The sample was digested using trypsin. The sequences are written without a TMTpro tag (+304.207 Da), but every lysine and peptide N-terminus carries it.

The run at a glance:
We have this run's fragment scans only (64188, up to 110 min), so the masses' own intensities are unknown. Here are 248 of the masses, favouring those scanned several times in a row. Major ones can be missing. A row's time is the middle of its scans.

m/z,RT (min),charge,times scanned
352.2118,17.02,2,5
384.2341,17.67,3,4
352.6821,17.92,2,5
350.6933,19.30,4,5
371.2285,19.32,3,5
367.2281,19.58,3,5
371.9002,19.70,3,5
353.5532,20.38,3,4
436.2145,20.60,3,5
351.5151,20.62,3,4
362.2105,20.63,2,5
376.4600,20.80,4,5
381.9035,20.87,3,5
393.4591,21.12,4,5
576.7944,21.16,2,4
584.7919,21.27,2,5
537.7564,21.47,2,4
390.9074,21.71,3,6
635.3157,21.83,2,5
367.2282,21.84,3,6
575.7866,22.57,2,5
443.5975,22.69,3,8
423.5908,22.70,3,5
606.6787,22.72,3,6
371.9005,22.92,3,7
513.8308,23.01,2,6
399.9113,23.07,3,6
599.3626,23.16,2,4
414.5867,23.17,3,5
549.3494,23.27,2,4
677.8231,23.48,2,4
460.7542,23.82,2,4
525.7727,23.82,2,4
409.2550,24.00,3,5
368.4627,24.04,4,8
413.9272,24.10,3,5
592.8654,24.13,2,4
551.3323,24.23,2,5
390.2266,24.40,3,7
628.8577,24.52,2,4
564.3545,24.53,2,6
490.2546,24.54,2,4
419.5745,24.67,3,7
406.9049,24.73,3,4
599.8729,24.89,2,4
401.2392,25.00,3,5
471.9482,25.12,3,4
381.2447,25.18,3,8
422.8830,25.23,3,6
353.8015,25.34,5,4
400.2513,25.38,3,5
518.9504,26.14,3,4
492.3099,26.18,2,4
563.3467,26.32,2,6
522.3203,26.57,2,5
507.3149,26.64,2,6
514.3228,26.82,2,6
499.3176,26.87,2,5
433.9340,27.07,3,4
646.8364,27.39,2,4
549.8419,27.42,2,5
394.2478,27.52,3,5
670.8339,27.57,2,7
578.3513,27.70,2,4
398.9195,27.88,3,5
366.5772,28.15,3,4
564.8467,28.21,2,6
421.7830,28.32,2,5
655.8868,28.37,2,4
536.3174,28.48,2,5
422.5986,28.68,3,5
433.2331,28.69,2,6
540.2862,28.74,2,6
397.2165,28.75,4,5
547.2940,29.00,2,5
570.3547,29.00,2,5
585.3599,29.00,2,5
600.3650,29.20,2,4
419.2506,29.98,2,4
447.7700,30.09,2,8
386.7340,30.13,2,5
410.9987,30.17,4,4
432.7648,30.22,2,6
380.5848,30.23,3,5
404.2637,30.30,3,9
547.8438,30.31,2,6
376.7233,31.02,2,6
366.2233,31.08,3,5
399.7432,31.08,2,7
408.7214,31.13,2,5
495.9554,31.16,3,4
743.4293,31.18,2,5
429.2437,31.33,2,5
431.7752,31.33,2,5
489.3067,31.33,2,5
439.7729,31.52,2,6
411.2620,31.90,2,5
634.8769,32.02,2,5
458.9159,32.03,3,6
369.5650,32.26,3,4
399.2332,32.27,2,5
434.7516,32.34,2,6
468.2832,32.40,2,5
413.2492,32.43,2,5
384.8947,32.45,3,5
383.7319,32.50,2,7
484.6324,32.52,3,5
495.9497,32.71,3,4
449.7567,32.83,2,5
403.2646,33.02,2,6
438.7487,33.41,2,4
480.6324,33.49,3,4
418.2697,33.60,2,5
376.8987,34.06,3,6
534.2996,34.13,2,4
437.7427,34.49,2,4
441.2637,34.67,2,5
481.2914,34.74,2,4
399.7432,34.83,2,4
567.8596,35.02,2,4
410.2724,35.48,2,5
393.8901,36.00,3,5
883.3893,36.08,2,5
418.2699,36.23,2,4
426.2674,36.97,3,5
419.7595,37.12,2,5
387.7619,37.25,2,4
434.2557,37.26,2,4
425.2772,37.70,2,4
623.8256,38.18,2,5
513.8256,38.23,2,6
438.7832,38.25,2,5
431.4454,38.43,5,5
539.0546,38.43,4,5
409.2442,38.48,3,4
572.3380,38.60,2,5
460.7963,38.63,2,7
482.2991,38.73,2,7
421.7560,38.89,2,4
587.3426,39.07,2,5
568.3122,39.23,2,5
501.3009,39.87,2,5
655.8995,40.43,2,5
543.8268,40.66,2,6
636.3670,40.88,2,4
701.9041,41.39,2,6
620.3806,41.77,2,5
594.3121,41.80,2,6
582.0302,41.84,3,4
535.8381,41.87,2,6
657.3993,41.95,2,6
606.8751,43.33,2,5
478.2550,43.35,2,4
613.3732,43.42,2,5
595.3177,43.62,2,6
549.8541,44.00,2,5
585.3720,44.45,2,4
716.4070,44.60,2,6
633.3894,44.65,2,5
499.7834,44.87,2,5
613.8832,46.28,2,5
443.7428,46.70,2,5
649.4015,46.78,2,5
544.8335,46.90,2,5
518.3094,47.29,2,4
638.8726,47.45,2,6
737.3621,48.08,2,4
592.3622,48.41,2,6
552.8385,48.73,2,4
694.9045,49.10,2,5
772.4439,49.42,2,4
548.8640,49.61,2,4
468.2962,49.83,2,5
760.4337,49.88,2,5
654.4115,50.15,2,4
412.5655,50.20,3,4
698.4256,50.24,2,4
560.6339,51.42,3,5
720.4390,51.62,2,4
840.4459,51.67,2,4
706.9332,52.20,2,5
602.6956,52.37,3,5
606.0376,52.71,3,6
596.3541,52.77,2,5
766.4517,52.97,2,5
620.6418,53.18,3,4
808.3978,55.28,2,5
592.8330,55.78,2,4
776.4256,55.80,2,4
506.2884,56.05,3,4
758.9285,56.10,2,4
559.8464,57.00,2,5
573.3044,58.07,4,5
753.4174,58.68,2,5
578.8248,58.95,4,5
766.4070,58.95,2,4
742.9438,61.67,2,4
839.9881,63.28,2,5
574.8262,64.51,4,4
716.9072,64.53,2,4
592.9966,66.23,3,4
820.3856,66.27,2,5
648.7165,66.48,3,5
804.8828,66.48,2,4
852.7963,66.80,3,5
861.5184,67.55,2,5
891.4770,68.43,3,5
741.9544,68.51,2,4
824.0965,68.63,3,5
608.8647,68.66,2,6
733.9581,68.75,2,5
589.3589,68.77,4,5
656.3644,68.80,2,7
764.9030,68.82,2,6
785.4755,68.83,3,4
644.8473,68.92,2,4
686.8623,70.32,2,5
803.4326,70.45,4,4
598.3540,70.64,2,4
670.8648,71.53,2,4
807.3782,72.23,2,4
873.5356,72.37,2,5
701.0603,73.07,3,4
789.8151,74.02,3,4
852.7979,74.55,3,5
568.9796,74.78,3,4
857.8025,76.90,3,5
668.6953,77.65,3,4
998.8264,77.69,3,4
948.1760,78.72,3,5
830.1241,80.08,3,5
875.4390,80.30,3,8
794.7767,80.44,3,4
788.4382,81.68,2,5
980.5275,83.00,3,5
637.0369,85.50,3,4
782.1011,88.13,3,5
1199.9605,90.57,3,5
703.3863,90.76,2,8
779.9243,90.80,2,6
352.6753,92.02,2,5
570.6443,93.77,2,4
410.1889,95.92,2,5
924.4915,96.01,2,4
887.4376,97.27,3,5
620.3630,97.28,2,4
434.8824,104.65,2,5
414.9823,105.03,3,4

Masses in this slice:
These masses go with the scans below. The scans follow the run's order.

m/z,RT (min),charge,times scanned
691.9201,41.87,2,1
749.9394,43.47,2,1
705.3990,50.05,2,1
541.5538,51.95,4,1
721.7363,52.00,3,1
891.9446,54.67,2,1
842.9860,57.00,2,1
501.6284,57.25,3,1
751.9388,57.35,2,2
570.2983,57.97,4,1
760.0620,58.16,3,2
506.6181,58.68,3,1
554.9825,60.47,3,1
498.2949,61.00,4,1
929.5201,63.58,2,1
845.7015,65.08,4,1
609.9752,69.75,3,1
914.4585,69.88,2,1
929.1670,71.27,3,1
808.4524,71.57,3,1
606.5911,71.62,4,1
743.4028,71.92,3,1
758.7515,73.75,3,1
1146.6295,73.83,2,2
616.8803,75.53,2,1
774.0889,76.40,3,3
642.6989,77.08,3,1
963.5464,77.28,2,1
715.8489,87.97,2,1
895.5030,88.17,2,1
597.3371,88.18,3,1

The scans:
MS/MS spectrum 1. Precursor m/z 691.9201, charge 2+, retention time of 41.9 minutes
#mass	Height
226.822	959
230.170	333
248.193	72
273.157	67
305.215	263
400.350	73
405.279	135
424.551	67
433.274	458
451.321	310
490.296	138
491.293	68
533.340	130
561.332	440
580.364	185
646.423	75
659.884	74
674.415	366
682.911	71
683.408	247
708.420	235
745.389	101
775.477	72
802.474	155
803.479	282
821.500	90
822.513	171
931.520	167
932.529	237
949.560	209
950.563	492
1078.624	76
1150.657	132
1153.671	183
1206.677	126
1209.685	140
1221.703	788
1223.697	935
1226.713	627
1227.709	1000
Peptide call: QGALQEK at M+1
Assignment confidence: 65%
Could also be: QGAIQEK at M+1 (prob. 30%)
The I/L forms fit the peaks equally well.
Matched peaks for the leading candidate: y_1 +K at 451.32, y_2 +E at 580.36, y_3 +Q at 708.42, y_4 +L at 821.50, y_6 +GA at 949.56, b_1 +Q at 433.27, b_2 +G at 490.30, b_3 +A at 561.33, b_4 +L at 674.42, b_5 +Q at 802.47, b_6 +E at 931.52, y_6-NH3 at 932.53, a_1 at 405.28, a_3 at 533.34, a_4 at 646.42, precursor-NH3(2+) at 682.91, tag ion at 305.22, precursor-NH3(2+) isotope at 683.41, b_5 isotope at 803.48, y_6 isotope at 950.56

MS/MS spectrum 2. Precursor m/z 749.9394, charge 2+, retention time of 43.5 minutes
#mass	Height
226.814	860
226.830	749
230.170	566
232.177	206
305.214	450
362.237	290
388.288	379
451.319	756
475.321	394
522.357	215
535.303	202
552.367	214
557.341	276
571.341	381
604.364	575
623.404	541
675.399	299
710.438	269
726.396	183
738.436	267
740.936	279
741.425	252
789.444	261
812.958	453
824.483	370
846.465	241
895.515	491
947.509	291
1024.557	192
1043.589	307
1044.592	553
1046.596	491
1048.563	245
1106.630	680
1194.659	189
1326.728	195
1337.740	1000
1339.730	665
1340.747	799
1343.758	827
Peptide call: GLEANGTTK
Assignment confidence: 99%
Matched peaks: y_1 +K at 451.32, y_2 +T at 552.37, y_4 +GT at 710.44, y_5 +N at 824.48, y_6 +A at 895.52, y_7 +E at 1024.56, b_1 +G at 362.24, b_2 +L at 475.32, b_3 +E at 604.36, b_4 +A at 675.40, b_5 +N at 789.44, b_6 +G at 846.47, b_7 +T at 947.51, b_8 +T at 1048.56, precursor-H2O(2+) at 740.94, precursor-NH3(2+) at 741.43, tag ion at 305.21

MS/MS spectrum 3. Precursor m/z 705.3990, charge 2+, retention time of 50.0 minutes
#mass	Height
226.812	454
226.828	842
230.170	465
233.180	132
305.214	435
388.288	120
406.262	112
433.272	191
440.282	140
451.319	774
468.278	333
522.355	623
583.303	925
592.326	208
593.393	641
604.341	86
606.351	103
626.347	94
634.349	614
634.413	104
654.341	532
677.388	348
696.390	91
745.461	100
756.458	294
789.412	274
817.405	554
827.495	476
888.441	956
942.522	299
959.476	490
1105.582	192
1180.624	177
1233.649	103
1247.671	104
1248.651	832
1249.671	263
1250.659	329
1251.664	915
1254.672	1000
Peptide call: YDAYAAK
Assignment confidence: 99%
Matched peaks: y_1 +K at 451.32, y_2 +A at 522.36, y_3 +A at 593.39, y_4 +Y at 756.46, y_5 +A at 827.50, y_6 +D at 942.52, b_1 +Y at 468.28, b_2 +D at 583.30, b_3 +A at 654.34, b_4 +Y at 817.41, b_5 +A at 888.44, b_6 +A at 959.48, a_1 at 440.28, a_3 at 626.35, a_4 at 789.41, precursor-H2O(2+) at 696.39, tag ion at 305.21

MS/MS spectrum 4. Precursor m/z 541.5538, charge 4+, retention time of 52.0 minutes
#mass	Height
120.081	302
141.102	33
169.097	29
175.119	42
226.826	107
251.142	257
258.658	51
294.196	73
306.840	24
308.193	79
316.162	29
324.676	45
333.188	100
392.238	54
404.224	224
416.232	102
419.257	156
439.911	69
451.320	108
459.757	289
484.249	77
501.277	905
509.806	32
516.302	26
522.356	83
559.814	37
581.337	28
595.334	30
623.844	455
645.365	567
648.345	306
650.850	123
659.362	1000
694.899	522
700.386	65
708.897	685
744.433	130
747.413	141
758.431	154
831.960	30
Peptide call: RRGEDISAGAVVFPAGTR
Assignment confidence: 99%
Matched peaks: y_1 +R at 175.12, y_3 +GT at 333.19, y_4 +A at 404.22, y_5 +P at 501.28, y_5(2+) at 251.14, y_6 +F at 648.35, y_6(2+) at 324.68, y_7 +V at 747.41, b_5(2+) at 459.76, b_5(3+) at 306.84, b_6(2+) +I at 516.30, b_7(2+) +S at 559.81, b_8(2+) +A at 595.33, b_9(2+) +G at 623.84, b_9(3+) at 416.23, b_10(2+) +A at 659.36, b_10(3+) at 439.91, b_11(2+) +V at 708.90, b_12(2+) +V at 758.43, b_13(2+) +F at 831.96, y_3-NH3 at 316.16, y_5-NH3 at 484.25, b_10-NH3(2+) at 650.85, b_11-NH3(2+) at 700.39, PA-CO internal at 141.10, PA internal at 169.10, imm. F at 120.08

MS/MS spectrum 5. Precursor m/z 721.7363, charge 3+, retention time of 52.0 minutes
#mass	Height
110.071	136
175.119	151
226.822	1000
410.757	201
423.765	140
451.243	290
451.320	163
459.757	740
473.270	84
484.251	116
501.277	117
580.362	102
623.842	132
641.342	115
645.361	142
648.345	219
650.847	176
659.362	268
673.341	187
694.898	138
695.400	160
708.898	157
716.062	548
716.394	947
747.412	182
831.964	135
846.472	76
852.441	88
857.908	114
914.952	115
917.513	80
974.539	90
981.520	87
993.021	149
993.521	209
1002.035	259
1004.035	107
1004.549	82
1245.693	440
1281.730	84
The same neutral mass as scan 4, in a different charge state and at about the same time. Shared peaks include that scan's b_9(2+), b_10(2+), b_11(2+), b_13(2+), y_1, y_5, y_6 and y_7.
Peptide call: RRGEDISAGAVVFPAGTR
Assignment confidence: 90%
Matched peaks: y_1 +R at 175.12, y_5 at 501.28, y_6 +F at 648.35, y_7 +V at 747.41, y_9 +AV at 917.51, y_10 +G at 974.54, y_13 +ISA at 1245.69, b_5(2+) at 459.76, b_9(2+) at 623.84, b_10(2+) +A at 659.36, b_11(2+) +V at 708.90, b_13(2+) +VF at 831.96, y_5-NH3 at 484.25, b_5-NH3(2+) at 451.24, b_10-NH3(2+) at 650.85, precursor-NH3(3+) at 716.06, precursor-NH3(3+) isotope at 716.39

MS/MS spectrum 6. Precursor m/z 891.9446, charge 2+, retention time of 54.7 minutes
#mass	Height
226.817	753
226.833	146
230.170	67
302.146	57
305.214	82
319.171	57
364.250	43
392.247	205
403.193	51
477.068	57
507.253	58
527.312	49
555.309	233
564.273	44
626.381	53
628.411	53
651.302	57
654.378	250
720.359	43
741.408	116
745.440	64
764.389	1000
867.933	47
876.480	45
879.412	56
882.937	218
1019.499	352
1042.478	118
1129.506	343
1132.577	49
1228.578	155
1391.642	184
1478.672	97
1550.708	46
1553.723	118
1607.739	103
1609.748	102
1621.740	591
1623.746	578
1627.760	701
Peptide call: SYVSYDLSGSTGSR
Assignment confidence: 99%
Matched peaks: y_3 +GSR at 319.17, y_5 +ST at 507.25, y_6 +G at 564.27, y_7 +S at 651.30, y_8 +L at 764.39, y_9 +D at 879.41, y_10 +Y at 1042.48, y_11 +S at 1129.51, y_12 +V at 1228.58, y_13 +Y at 1391.64, b_1 +S at 392.25, b_2 +Y at 555.31, b_3 +V at 654.38, b_4 +S at 741.41, b_6 +YD at 1019.50, b_7 +L at 1132.58, y_3-NH3 at 302.15, y_4-NH3 at 403.19, a_1 at 364.25, a_2 at 527.31, a_3 at 626.38, precursor-H2O(2+) at 882.94, tag ion at 305.21

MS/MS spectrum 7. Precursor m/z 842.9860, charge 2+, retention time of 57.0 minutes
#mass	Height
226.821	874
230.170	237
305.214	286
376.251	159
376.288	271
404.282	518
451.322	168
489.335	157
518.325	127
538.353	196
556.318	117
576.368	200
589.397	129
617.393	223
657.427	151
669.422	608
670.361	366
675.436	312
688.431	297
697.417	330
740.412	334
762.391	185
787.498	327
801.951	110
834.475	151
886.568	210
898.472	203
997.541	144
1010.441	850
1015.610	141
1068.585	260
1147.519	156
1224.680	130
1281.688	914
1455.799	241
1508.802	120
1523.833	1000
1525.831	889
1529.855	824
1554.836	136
Peptide call: VGGVAVVENGPQVR
Assignment confidence: 99%
Matched peaks: y_5 at 556.32, y_6 +N at 670.36, y_8 +VE at 898.47, y_9 +V at 997.54, y_10 +A at 1068.59, y_13 +GGV at 1281.69, b_1 +V at 404.28, b_3 +GG at 518.33, b_4 +V at 617.39, b_5 +A at 688.43, b_6 +V at 787.50, b_7 +V at 886.57, b_8 +E at 1015.61, a_1 at 376.29, a_4 at 589.40, precursor-NH3(2+) at 834.48, tag ion at 305.21

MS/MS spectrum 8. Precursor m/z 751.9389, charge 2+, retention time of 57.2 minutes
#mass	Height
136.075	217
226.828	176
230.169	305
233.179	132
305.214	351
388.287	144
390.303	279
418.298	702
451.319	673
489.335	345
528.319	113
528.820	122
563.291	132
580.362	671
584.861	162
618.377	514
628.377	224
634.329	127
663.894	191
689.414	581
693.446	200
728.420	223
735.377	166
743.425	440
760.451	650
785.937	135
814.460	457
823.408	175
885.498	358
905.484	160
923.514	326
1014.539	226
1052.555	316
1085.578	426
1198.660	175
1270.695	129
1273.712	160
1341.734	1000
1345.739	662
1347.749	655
Peptide call: LAEAAYEK
Assignment confidence: 99%
Matched peaks: y_1 +K at 451.32, y_2 +E at 580.36, y_3 +Y at 743.43, y_4 +A at 814.46, y_5 +A at 885.50, y_6 +E at 1014.54, y_7 +A at 1085.58, b_1 +L at 418.30, b_2 +A at 489.34, b_3 +E at 618.38, b_4 +A at 689.41, b_5 +A at 760.45, b_6 +Y at 923.51, b_7 +E at 1052.56, a_1 at 390.30, imm. Y at 136.08, tag ion at 305.21

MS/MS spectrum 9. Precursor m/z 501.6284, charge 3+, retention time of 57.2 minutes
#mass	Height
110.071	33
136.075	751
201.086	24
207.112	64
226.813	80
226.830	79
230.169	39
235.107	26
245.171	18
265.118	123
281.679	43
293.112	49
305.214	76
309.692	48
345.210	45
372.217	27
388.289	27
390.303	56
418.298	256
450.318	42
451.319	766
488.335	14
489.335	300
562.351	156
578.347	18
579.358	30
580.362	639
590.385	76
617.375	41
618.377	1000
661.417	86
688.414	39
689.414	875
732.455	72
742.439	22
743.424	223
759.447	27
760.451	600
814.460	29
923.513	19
Same neutral mass as scan 8, at another charge and at about the same time. Shared peaks include scan 8's b_3, b_4, b_5, b_6, y_1, y_2, y_3 and y_4.
Peptide call: LAEAAYEK
Assignment confidence: 99%
Matched peaks: y_1 +K at 451.32, y_2 +E at 580.36, y_3 +Y at 743.42, y_3(2+) at 372.22, y_4 +A at 814.46, b_1 +L at 418.30, b_2 +A at 489.34, b_3 +E at 618.38, b_4 +A at 689.41, b_5 +A at 760.45, b_6 +Y at 923.51, y_2-H2O at 562.35, y_2-H2O(2+) at 281.68, b_5-H2O at 742.44, a_1 at 390.30, a_3 at 590.39, a_4 at 661.42, a_5 at 732.46, AE internal at 201.09, AY-CO internal at 207.11, AY internal at 235.11, YE-CO internal at 265.12, YE internal at 293.11, imm. Y at 136.08, tag ion at 305.21

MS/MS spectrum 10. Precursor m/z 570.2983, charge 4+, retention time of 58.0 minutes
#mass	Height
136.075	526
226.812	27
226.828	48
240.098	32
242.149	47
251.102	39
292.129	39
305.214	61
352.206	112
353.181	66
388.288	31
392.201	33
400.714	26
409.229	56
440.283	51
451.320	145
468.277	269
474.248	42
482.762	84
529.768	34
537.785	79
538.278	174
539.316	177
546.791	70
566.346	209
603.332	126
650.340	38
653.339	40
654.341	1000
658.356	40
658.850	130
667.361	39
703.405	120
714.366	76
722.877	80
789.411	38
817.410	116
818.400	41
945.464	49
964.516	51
Peptide call: YADYQQIQFNHDK
Assignment confidence: 99%
Matched peaks: y_1 +K at 451.32, y_2 +D at 566.35, y_3 +H at 703.41, y_3(2+) at 352.21, y_4(2+) +N at 409.23, y_5 +F at 964.52, y_5(2+) at 482.76, y_6(2+) +Q at 546.79, y_7(2+) +I at 603.33, y_8(2+) +Q at 667.36, b_1 +Y at 468.28, b_2 +A at 539.32, b_3 +D at 654.34, b_4 +Y at 817.41, b_5 +Q at 945.46, y_4-NH3(2+) at 400.71, y_5-NH3(2+) at 474.25, y_6-H2O(2+) at 537.79, y_6-NH3(2+) at 538.28, y_8-H2O(2+) at 658.36, y_8-NH3(2+) at 658.85, y_9-NH3(2+) at 722.88, a_1 at 440.28, a_4 at 789.41, QI internal at 242.15, YQ internal at 292.13, imm. Y at 136.08, tag ion at 305.21

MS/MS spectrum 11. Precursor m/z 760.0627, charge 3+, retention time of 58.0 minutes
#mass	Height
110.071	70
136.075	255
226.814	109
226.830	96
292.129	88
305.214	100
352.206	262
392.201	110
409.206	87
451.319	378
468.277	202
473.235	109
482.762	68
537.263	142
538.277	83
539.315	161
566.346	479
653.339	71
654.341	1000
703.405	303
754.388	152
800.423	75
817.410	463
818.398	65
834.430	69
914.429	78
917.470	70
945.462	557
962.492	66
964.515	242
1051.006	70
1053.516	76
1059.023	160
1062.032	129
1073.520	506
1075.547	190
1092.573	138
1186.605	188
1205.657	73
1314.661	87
Same neutral mass as scan 10, in a different charge state and at about the same time. Shared peaks include scan 10's b_4, b_5, y_1, y_2, y_3, y_3(2+), y_5 and y_5(2+).
Peptide call: YADYQQIQFNHDK
Assignment confidence: 99%
Matched peaks: y_1 +K at 451.32, y_2 +D at 566.35, y_3 +H at 703.41, y_3(2+) at 352.21, y_5 +FN at 964.52, y_5(2+) at 482.76, y_6 +Q at 1092.57, y_7 +I at 1205.66, b_1 +Y at 468.28, b_2 +A at 539.32, b_3 +D at 654.34, b_4 +Y at 817.41, b_5 +Q at 945.46, b_6 +Q at 1073.52, b_7 +I at 1186.61, b_8 +Q at 1314.66, b_12(2+) at 914.43, y_4-NH3 at 800.42, y_6-NH3 at 1075.55, y_6-NH3(2+) at 538.28, a_5 at 917.47, precursor-NH3(3+) at 754.39, YQ internal at 292.13, imm. H at 110.07, imm. Y at 136.08, tag ion at 305.21

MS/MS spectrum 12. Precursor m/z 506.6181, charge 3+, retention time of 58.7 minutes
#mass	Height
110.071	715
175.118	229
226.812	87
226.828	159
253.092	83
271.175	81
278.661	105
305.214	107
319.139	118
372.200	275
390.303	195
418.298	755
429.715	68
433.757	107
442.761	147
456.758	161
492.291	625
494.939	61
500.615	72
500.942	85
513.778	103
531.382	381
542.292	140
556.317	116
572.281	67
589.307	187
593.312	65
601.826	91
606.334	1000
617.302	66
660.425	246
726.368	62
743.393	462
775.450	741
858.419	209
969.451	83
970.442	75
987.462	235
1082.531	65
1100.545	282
Peptide call: IIEDHNGFIR
Assignment confidence: 99%
Matched peaks: y_1 +R at 175.12, y_4 +GFI at 492.29, y_5 +N at 606.33, y_6 +H at 743.39, y_6(2+) at 372.20, y_7 +D at 858.42, y_7(2+) at 429.72, y_8 +E at 987.46, y_9 +I at 1100.55, b_1 +I at 418.30, b_2 +I at 531.38, b_3 +E at 660.43, b_4 +D at 775.45, b_5(2+) +H at 456.76, b_6(2+) +N at 513.78, b_7(2+) +G at 542.29, y_2-NH3 at 271.18, y_5-NH3 at 589.31, y_6-NH3 at 726.37, y_8-H2O at 969.45, y_8-NH3 at 970.44, y_9-H2O at 1082.53, a_1 at 390.30, precursor-H2O(3+) at 500.62, precursor-NH3(3+) at 500.94, DH internal at 253.09, NGF internal at 319.14, imm. H at 110.07, tag ion at 305.21

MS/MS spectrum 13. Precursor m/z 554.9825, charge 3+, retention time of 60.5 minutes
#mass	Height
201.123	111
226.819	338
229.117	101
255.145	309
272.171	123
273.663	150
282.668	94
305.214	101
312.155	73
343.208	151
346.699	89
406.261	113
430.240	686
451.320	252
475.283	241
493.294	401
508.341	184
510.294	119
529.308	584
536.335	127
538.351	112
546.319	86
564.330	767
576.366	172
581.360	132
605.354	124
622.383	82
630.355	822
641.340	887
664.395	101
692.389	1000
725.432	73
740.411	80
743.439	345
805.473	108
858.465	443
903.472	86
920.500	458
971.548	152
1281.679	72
Peptide call: TSAQLDLTVSAPR
Assignment confidence: 99%
Matched peaks: y_2 +PR at 272.17, y_3 +A at 343.21, y_4 +S at 430.24, y_5 +V at 529.31, y_6 +T at 630.36, y_7 +L at 743.44, y_8 +D at 858.47, y_9 +L at 971.55, b_1 +T at 406.26, b_2 +S at 493.29, b_3 +A at 564.33, b_4 +Q at 692.39, b_5 +L at 805.47, b_6 +D at 920.50, y_2-NH3 at 255.15, y_7-H2O at 725.43, b_2-H2O at 475.28, b_3-H2O at 546.32, b_6-NH3 at 903.47, a_3 at 536.34, a_4 at 664.40, TV internal at 201.12, LD internal at 229.12, tag ion at 305.21

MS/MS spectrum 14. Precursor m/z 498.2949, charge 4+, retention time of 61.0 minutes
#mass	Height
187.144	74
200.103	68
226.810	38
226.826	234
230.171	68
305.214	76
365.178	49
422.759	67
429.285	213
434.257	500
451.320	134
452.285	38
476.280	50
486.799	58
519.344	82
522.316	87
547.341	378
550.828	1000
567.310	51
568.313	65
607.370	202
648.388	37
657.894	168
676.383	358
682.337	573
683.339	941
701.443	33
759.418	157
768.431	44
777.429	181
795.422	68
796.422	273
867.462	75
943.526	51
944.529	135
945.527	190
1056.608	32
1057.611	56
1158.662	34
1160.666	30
Peptide call: ELETLGADLHKR
Assignment confidence: 99%
Matched peaks: y_4(2+) at 429.29, y_5(2+) +D at 486.80, y_6(2+) +A at 522.32, y_7(2+) +G at 550.83, y_8(2+) +L at 607.37, y_9(2+) +T at 657.89, b_1 +E at 434.26, b_2 +L at 547.34, b_3 +E at 676.38, b_4 +T at 777.43, b_4-H2O at 759.42, a_2 at 519.34, a_3 at 648.39, tag ion at 305.21

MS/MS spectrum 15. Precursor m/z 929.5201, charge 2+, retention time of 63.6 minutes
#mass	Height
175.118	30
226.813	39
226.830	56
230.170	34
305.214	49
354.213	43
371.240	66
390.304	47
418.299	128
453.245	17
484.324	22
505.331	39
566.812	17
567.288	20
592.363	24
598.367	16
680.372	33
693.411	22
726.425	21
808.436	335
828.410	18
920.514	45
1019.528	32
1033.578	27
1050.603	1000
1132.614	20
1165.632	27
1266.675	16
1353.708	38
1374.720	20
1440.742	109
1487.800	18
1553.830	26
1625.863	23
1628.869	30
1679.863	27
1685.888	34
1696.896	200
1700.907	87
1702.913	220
Peptide call: LSSTDPNLQNIPVR
Assignment confidence: 99%
Matched peaks: y_1 +R at 175.12, y_3 +PV at 371.24, y_4 +I at 484.32, y_5 +N at 598.37, y_6 +Q at 726.43, y_9 +PNL at 1050.60, y_10 +D at 1165.63, y_11 +T at 1266.68, y_12 +S at 1353.71, y_13 +S at 1440.74, b_1 +L at 418.30, b_2 +S at 505.33, b_3 +S at 592.36, b_4 +T at 693.41, b_5 +D at 808.44, b_7 +PN at 1019.53, b_8 +L at 1132.61, b_10 +QN at 1374.72, b_11 +I at 1487.80, y_3-NH3 at 354.21, y_9-NH3 at 1033.58, a_1 at 390.30, precursor-H2O(2+) at 920.51, PNLQ internal at 453.25, PNLQN internal at 567.29, PNLQNI internal at 680.37, tag ion at 305.21

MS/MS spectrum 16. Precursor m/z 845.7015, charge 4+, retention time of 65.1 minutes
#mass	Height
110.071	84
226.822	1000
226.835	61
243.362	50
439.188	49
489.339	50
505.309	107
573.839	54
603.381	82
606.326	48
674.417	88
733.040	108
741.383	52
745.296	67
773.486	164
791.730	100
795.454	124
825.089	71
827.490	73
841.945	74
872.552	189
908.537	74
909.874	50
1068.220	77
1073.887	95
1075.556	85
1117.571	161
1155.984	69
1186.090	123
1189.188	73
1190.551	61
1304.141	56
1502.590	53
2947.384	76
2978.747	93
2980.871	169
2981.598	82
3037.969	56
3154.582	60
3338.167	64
Peptide call: AVQAVVHHNETADRAYELYLSEKQ
Assignment confidence: 90%
Matched peaks: y_4 at 795.45, y_5 +L at 908.54, y_16(2+) at 1117.57, y_17(2+) +H at 1186.09, b_3 +AVQ at 603.38, b_4 +A at 674.42, b_5 +V at 773.49, b_6 +V at 872.55, b_7(2+) +H at 505.31, b_8(2+) +H at 573.84, imm. H at 110.07

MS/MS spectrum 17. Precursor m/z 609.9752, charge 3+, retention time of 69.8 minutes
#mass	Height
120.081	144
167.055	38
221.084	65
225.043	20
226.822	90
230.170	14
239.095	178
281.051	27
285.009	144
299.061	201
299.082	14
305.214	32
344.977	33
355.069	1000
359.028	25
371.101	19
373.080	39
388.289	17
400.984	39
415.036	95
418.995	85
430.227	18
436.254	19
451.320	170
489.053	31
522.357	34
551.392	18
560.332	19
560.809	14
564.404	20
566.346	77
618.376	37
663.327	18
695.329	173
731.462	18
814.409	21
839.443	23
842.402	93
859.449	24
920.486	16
Peptide call: MSGDFFGSEDK
Assignment confidence: 99%
Matched peaks: y_1 +K at 451.32, y_2 +D at 566.35, y_5 +GSE at 839.44, b_1 +M at 436.25, b_4 +SGD at 695.33, b_5 +F at 842.40, a_5 at 814.41, imm. F at 120.08, tag ion at 305.21

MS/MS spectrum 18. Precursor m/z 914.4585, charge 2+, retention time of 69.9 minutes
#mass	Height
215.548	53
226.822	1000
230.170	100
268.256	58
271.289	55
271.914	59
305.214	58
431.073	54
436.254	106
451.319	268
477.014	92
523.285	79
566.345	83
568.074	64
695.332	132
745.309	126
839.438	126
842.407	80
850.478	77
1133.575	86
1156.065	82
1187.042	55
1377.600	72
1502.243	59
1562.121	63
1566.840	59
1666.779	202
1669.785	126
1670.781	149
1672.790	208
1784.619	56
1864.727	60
Same neutral mass as scan 17, at another charge and at about the same time. Recurring here: that scan's b_1, b_4, b_5, y_1, y_2 and y_5.
Peptide call: MSGDFFGSEDK
Assignment confidence: 99%
Matched peaks: y_1 +K at 451.32, y_2 +D at 566.35, y_5 +GSE at 839.44, y_7 +FF at 1133.58, b_1 +M at 436.25, b_2 +S at 523.29, b_4 +GD at 695.33, b_5 +F at 842.41, b_10 at 1377.60, tag ion at 305.21

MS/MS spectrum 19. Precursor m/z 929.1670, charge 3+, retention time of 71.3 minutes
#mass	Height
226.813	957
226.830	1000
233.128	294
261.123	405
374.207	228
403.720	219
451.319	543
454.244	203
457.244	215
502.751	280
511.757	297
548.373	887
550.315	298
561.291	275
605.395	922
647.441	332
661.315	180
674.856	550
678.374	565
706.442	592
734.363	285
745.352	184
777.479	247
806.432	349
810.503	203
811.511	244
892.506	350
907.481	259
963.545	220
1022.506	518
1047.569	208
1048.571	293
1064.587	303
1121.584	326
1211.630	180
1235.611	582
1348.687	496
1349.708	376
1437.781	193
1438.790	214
Peptide call: SSAQQTDVNLPYITADATGPK
Assignment confidence: 99%
Matched peaks: y_1 +K at 451.32, y_2 +P at 548.37, y_3 +G at 605.40, y_4 +T at 706.44, y_5 +A at 777.48, y_6 +D at 892.51, y_7 +A at 963.55, y_8 +T at 1064.59, y_11 +PYI at 1437.78, b_3 +SSA at 550.32, b_4 +Q at 678.37, b_5 +Q at 806.43, b_6 +T at 907.48, b_7 +D at 1022.51, b_8 +V at 1121.58, b_9 +N at 1235.61, y_8-NH3 at 1047.57, PY-CO internal at 233.13, PY internal at 261.12, LPY internal at 374.21, PYITAD internal at 661.32, y_11 isotope at 1438.79

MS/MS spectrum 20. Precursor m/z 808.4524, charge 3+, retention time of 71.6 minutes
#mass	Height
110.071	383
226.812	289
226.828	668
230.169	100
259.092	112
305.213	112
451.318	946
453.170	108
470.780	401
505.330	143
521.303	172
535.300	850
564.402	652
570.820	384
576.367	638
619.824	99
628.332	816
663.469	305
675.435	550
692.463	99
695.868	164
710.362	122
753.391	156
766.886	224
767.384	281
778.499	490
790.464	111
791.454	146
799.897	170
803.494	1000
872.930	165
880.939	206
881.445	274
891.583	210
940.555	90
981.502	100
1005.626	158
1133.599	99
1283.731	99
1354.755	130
Peptide call: SLAVQHEADYNLDVLK
Assignment confidence: 99%
Matched peaks: y_1 +K at 451.32, y_2 +L at 564.40, y_3 +V at 663.47, y_4 +D at 778.50, y_5 +L at 891.58, y_6 +N at 1005.63, y_9 +ADY at 1354.76, b_2 +SL at 505.33, b_3 +A at 576.37, b_4 +V at 675.44, b_5 +Q at 803.49, b_6 +H at 940.56, b_6(2+) at 470.78, b_7(2+) +E at 535.30, b_8(2+) +A at 570.82, b_9(2+) +D at 628.33, b_11(2+) +YN at 766.89, b_13(2+) +LD at 880.94, b_9-NH3(2+) at 619.82, HEAD internal at 453.17, imm. H at 110.07, tag ion at 305.21, b_11(2+) isotope at 767.38, b_13(2+) isotope at 881.45

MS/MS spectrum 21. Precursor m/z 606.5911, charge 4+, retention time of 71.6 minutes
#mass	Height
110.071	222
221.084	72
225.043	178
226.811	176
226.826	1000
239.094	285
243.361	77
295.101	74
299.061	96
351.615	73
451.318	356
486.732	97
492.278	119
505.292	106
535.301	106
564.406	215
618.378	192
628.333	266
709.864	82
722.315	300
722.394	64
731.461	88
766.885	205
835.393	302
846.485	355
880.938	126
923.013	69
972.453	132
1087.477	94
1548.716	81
The same neutral mass as scan 20, in a different charge state and at about the same time. Shared peaks include scan 20's b_7(2+), b_9(2+), b_11(2+), b_13(2+), y_1 and y_2.
Peptide call: SLAVQHEADYNLDVLK
Assignment confidence: 90%
Matched peaks: y_1 +K at 451.32, y_2 +L at 564.41, b_7(2+) at 535.30, b_9(2+) +AD at 628.33, b_10(2+) +Y at 709.86, b_11(2+) +N at 766.89, b_13(2+) +LD at 880.94, imm. H at 110.07

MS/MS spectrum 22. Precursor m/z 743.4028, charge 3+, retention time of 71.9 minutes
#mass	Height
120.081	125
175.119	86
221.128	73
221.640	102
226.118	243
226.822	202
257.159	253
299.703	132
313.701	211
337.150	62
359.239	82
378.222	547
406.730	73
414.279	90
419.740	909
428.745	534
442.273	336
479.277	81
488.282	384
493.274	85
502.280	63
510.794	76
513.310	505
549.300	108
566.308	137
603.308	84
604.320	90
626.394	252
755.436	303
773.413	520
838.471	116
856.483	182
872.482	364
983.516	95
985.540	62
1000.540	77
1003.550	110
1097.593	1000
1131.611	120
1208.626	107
Peptide call: HALETFQPQVGLDEALR
Assignment confidence: 99%
Matched peaks: y_1 +R at 175.12, y_3 +AL at 359.24, y_4 +E at 488.28, y_5 +D at 603.31, y_7 +GL at 773.41, y_8 +V at 872.48, y_9 +Q at 1000.54, y_10 +P at 1097.59, y_10(2+) at 549.30, b_1 +H at 442.27, b_1(2+) at 221.64, b_2 +A at 513.31, b_2(2+) at 257.16, b_3 +L at 626.39, b_3(2+) at 313.70, b_4 +E at 755.44, b_4(2+) at 378.22, b_5 +T at 856.48, b_5(2+) at 428.75, b_6 +F at 1003.55, b_6(2+) at 502.28, b_7 +Q at 1131.61, b_7(2+) at 566.31, y_9-NH3 at 983.52, y_11-NH3 at 1208.63, y_11-H2O(2+) at 604.32, b_5-H2O at 838.47, b_5-H2O(2+) at 419.74, b_6-H2O at 985.54, b_6-H2O(2+) at 493.27, a_1 at 414.28, QP internal at 226.12, imm. F at 120.08

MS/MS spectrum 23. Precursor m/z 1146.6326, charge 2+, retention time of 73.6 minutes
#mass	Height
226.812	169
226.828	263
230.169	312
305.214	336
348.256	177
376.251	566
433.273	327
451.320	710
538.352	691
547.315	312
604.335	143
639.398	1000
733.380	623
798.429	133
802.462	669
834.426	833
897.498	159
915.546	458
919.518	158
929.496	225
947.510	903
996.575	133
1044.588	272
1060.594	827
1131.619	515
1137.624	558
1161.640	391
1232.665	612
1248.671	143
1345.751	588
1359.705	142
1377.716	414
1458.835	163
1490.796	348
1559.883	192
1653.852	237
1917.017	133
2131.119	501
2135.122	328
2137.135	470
Peptide call: AGNGETILTSELYTSK
Assignment confidence: 99%
Matched peaks: y_1 +K at 451.32, y_2 +S at 538.35, y_3 +T at 639.40, y_4 +Y at 802.46, y_5 +L at 915.55, y_6 +E at 1044.59, y_7 +S at 1131.62, y_8 +T at 1232.67, y_9 +L at 1345.75, y_10 +I at 1458.84, y_11 +T at 1559.88, y_15 at 1917.02, b_1 +A at 376.25, b_2 +G at 433.27, b_3 +N at 547.32, b_4 +G at 604.34, b_5 +E at 733.38, b_6 +T at 834.43, b_7 +I at 947.51, b_8 +L at 1060.59, b_9 +T at 1161.64, b_10 +S at 1248.67, b_11 +E at 1377.72, b_12 +L at 1490.80, b_13 +Y at 1653.85, b_7-H2O at 929.50, b_11-H2O at 1359.71, a_1 at 348.26, a_7 at 919.52, precursor-H2O(2+) at 1137.62, tag ion at 305.21

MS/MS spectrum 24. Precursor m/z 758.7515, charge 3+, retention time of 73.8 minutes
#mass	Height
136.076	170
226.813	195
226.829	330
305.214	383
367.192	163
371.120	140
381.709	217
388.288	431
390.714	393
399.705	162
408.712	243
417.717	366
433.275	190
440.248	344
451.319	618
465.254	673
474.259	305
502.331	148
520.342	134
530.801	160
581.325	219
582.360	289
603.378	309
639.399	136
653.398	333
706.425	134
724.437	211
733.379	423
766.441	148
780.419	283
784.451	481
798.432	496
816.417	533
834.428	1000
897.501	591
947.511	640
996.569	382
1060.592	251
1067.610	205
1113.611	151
Compared with scan 23, the neutral mass is about 18.02 Da lighter. The peaks in common include scan 23's b_2, b_5, b_6, b_7, b_8 and y_1. Moved by the same mass: scan 23's y_2 to 520.34, y_4 to 784.45, y_7 to 1113.61.
Peptide call: AGNGETILTSELYTS(-18.01)K
Assignment confidence: 85%
Matched peaks: y_1 +K at 451.32, y_2 +S(-18.01) at 520.34, y_4 +YT at 784.45, y_7 +SEL at 1113.61, b_2 +AG at 433.28, b_5 +NGE at 733.38, b_6 +T at 834.43, b_7 +I at 947.51, b_8 +L at 1060.59, y_2-H2O at 502.33, y_3-H2O at 603.38, y_4-H2O at 766.44, b_6-H2O at 816.42, imm. Y at 136.08, tag ion at 305.21

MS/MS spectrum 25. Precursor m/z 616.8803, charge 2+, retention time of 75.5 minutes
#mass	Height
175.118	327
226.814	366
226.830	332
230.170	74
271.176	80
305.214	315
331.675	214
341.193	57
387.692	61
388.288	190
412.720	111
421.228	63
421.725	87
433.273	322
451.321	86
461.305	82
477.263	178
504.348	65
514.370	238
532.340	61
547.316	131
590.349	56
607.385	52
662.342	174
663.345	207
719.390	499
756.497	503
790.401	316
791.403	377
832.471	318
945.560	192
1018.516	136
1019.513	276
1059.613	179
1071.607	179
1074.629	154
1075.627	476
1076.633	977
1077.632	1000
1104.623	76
Peptide call: GDLEIILR
Assignment confidence: 99%
Matched peaks: y_1 +R at 175.12, y_4 +IIL at 514.37, y_6 +LE at 756.50, b_2 +GD at 477.26, b_3 +L at 590.35, b_4 +E at 719.39, b_5 +I at 832.47, b_6 +I at 945.56, y_2-NH3 at 271.18, tag ion at 305.21

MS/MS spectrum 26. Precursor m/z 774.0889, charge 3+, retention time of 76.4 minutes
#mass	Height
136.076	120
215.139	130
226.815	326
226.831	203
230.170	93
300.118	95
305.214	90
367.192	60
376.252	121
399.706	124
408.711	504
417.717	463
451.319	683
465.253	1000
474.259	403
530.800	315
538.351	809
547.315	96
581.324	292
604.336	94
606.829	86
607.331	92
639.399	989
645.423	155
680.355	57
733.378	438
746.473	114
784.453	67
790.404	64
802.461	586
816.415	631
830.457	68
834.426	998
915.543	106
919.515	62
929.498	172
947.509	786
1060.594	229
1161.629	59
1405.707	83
Relative to scan 23, the neutral mass is about 27.99 Da heavier. Recurring here: that scan's b_6, b_7, b_8, y_1, y_2, y_3, y_4 and y_5. Moved by the same mass: that scan's b_11 to 1405.71.
Peptide call: AGNGETILTS(+27.99)ELYTSK
Assignment confidence: 85%
Matched peaks: y_1 +K at 451.32, y_2 +S at 538.35, y_3 +T at 639.40, y_4 +Y at 802.46, y_5 +L at 915.54, b_1 +A at 376.25, b_3 +GN at 547.32, b_4 +G at 604.34, b_5 +E at 733.38, b_6 +T at 834.43, b_7 +I at 947.51, b_8 +L at 1060.59, b_11 +TS(+27.99)E at 1405.71, y_4-H2O at 784.45, b_6-H2O at 816.42, b_7-H2O at 929.50, a_7 at 919.52, TI internal at 215.14, imm. Y at 136.08, tag ion at 305.21

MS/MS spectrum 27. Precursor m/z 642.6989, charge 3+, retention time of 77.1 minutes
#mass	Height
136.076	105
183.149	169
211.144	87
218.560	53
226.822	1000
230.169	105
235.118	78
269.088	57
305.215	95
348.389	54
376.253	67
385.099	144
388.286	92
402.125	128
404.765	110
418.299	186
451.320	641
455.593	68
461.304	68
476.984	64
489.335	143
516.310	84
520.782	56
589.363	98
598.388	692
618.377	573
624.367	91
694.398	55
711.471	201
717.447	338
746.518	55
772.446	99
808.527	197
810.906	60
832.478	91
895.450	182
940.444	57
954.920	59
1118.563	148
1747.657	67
Peptide call: IAEVDGNDPLFK
Assignment confidence: 99%
Matched peaks: y_1 +K at 451.32, y_2 +F at 598.39, y_3 +L at 711.47, y_4 +P at 808.53, y_4(2+) at 404.77, b_1 +I at 418.30, b_2 +A at 489.34, b_3 +E at 618.38, b_4 +V at 717.45, b_5 +D at 832.48, b_8 +GND at 1118.56, PL-CO internal at 183.15, PL internal at 211.14, DGND internal at 402.13, tag ion at 305.22

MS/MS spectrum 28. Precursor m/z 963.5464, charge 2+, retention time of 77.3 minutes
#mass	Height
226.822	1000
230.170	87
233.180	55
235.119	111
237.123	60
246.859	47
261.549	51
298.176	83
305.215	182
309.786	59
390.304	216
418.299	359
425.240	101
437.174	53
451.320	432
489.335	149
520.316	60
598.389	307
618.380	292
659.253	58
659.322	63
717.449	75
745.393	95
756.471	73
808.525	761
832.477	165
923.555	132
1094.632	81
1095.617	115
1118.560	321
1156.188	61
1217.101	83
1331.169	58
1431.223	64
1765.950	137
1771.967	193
The same neutral mass as scan 27, in a different charge state and at about the same time. Shared peaks include scan 27's b_2, b_3, b_4, b_5, b_8, y_1, y_2 and y_4.
Peptide call: IAEVDGNDPLFK
Assignment confidence: 99%
Matched peaks: y_1 +K at 451.32, y_2 +F at 598.39, y_4 +PL at 808.53, y_5 +D at 923.56, y_7 +GN at 1094.63, b_1 +I at 418.30, b_2 +A at 489.34, b_3 +E at 618.38, b_4 +V at 717.45, b_5 +D at 832.48, b_8 +GND at 1118.56, a_1 at 390.30, tag ion at 305.22

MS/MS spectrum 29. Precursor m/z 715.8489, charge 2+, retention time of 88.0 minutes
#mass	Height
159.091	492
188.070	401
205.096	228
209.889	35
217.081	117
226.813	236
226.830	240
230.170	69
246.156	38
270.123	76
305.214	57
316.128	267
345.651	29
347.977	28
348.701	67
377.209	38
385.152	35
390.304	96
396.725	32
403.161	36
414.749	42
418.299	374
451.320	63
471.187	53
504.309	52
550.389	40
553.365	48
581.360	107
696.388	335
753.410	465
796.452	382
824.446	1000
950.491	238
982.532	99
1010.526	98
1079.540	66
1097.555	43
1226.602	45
Peptide call: LYDGAWSEW
Assignment confidence: 99%
Matched peaks: y_1 +W at 205.10, b_1 +L at 418.30, b_2 +Y at 581.36, b_3 +D at 696.39, b_4 +G at 753.41, b_5 +A at 824.45, b_6 +W at 1010.53, b_7 +S at 1097.56, b_8 +E at 1226.60, y_2-H2O at 316.13, y_3-H2O at 403.16, b_7-H2O at 1079.54, a_1 at 390.30, a_2 at 553.37, a_5 at 796.45, a_6 at 982.53, SE internal at 217.08, imm. W at 159.09, tag ion at 305.21

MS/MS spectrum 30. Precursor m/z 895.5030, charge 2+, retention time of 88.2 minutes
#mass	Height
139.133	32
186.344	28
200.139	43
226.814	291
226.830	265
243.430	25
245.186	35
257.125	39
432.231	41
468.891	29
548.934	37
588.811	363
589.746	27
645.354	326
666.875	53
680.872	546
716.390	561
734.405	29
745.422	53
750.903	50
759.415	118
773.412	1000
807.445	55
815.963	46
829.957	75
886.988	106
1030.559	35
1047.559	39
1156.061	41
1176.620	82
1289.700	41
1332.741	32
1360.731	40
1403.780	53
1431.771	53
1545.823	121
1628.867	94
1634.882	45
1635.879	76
Peptide call: GERSELAELAANIL
Assignment confidence: 99%
Matched peaks: y_2 +IL at 245.19, b_4 at 734.41, b_7 +ELA at 1047.56, b_8 +E at 1176.62, b_8(2+) at 588.81, b_9 +L at 1289.70, b_9(2+) at 645.35, b_10 +A at 1360.73, b_10(2+) at 680.87, b_11 +A at 1431.77, b_11(2+) at 716.39, b_12 +N at 1545.82, b_12(2+) at 773.41, b_13(2+) +I at 829.96, b_7-NH3 at 1030.56, a_10 at 1332.74, a_11 at 1403.78, precursor-NH3(2+) at 886.99, AAN internal at 257.13

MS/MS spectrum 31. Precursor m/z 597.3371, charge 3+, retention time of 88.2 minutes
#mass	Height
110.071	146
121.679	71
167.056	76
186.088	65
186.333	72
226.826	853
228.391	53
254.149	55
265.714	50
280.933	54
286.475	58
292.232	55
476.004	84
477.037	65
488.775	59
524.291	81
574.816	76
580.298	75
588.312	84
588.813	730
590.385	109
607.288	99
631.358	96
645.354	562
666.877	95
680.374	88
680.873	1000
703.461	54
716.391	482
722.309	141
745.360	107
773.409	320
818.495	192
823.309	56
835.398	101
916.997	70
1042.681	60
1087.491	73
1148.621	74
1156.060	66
The same neutral mass as scan 30, in a different charge state and at about the same time. Shared peaks include scan 30's b_8(2+), b_9(2+), b_10(2+), b_11(2+) and b_12(2+).
Peptide call: GERSELAELAANIL
Assignment confidence: 99%
Matched peaks: b_6(2+) at 488.78, b_7(2+) +A at 524.29, b_8(2+) +E at 588.81, b_9(2+) +L at 645.35, b_10(2+) +A at 680.87, b_11(2+) +A at 716.39, b_12(2+) +N at 773.41, b_8-NH3(2+) at 580.30, AN internal at 186.09

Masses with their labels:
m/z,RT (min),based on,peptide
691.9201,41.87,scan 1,QGALQEK at M+1 (I or L uncertain)
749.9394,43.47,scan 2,GLEANGTTK
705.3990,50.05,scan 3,YDAYAAK
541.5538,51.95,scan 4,RRGEDISAGAVVFPAGTR
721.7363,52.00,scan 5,RRGEDISAGAVVFPAGTR
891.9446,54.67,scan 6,SYVSYDLSGSTGSR
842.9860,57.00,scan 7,VGGVAVVENGPQVR
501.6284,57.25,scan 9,LAEAAYEK
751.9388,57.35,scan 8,LAEAAYEK
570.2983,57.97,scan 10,YADYQQIQFNHDK
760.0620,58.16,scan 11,YADYQQIQFNHDK
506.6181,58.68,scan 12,IIEDHNGFIR
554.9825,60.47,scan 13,TSAQLDLTVSAPR
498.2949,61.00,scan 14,ELETLGADLHKR
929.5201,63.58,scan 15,LSSTDPNLQNIPVR
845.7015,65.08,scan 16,AVQAVVHHNETADRAYELYLSEKQ
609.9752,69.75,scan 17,MSGDFFGSEDK
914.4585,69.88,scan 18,MSGDFFGSEDK
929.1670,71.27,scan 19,SSAQQTDVNLPYITADATGPK
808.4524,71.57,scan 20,SLAVQHEADYNLDVLK
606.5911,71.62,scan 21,SLAVQHEADYNLDVLK
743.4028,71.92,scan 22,HALETFQPQVGLDEALR
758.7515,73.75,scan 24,AGNGETILTSELYTS(-18.01)K
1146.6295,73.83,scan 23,AGNGETILTSELYTSK
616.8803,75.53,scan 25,GDLEIILR
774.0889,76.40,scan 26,AGNGETILTS(+27.99)ELYTSK
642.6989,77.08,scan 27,IAEVDGNDPLFK
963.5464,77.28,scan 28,IAEVDGNDPLFK
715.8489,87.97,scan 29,LYDGAWSEW
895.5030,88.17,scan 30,GERSELAELAANIL
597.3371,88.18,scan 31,GERSELAELAANIL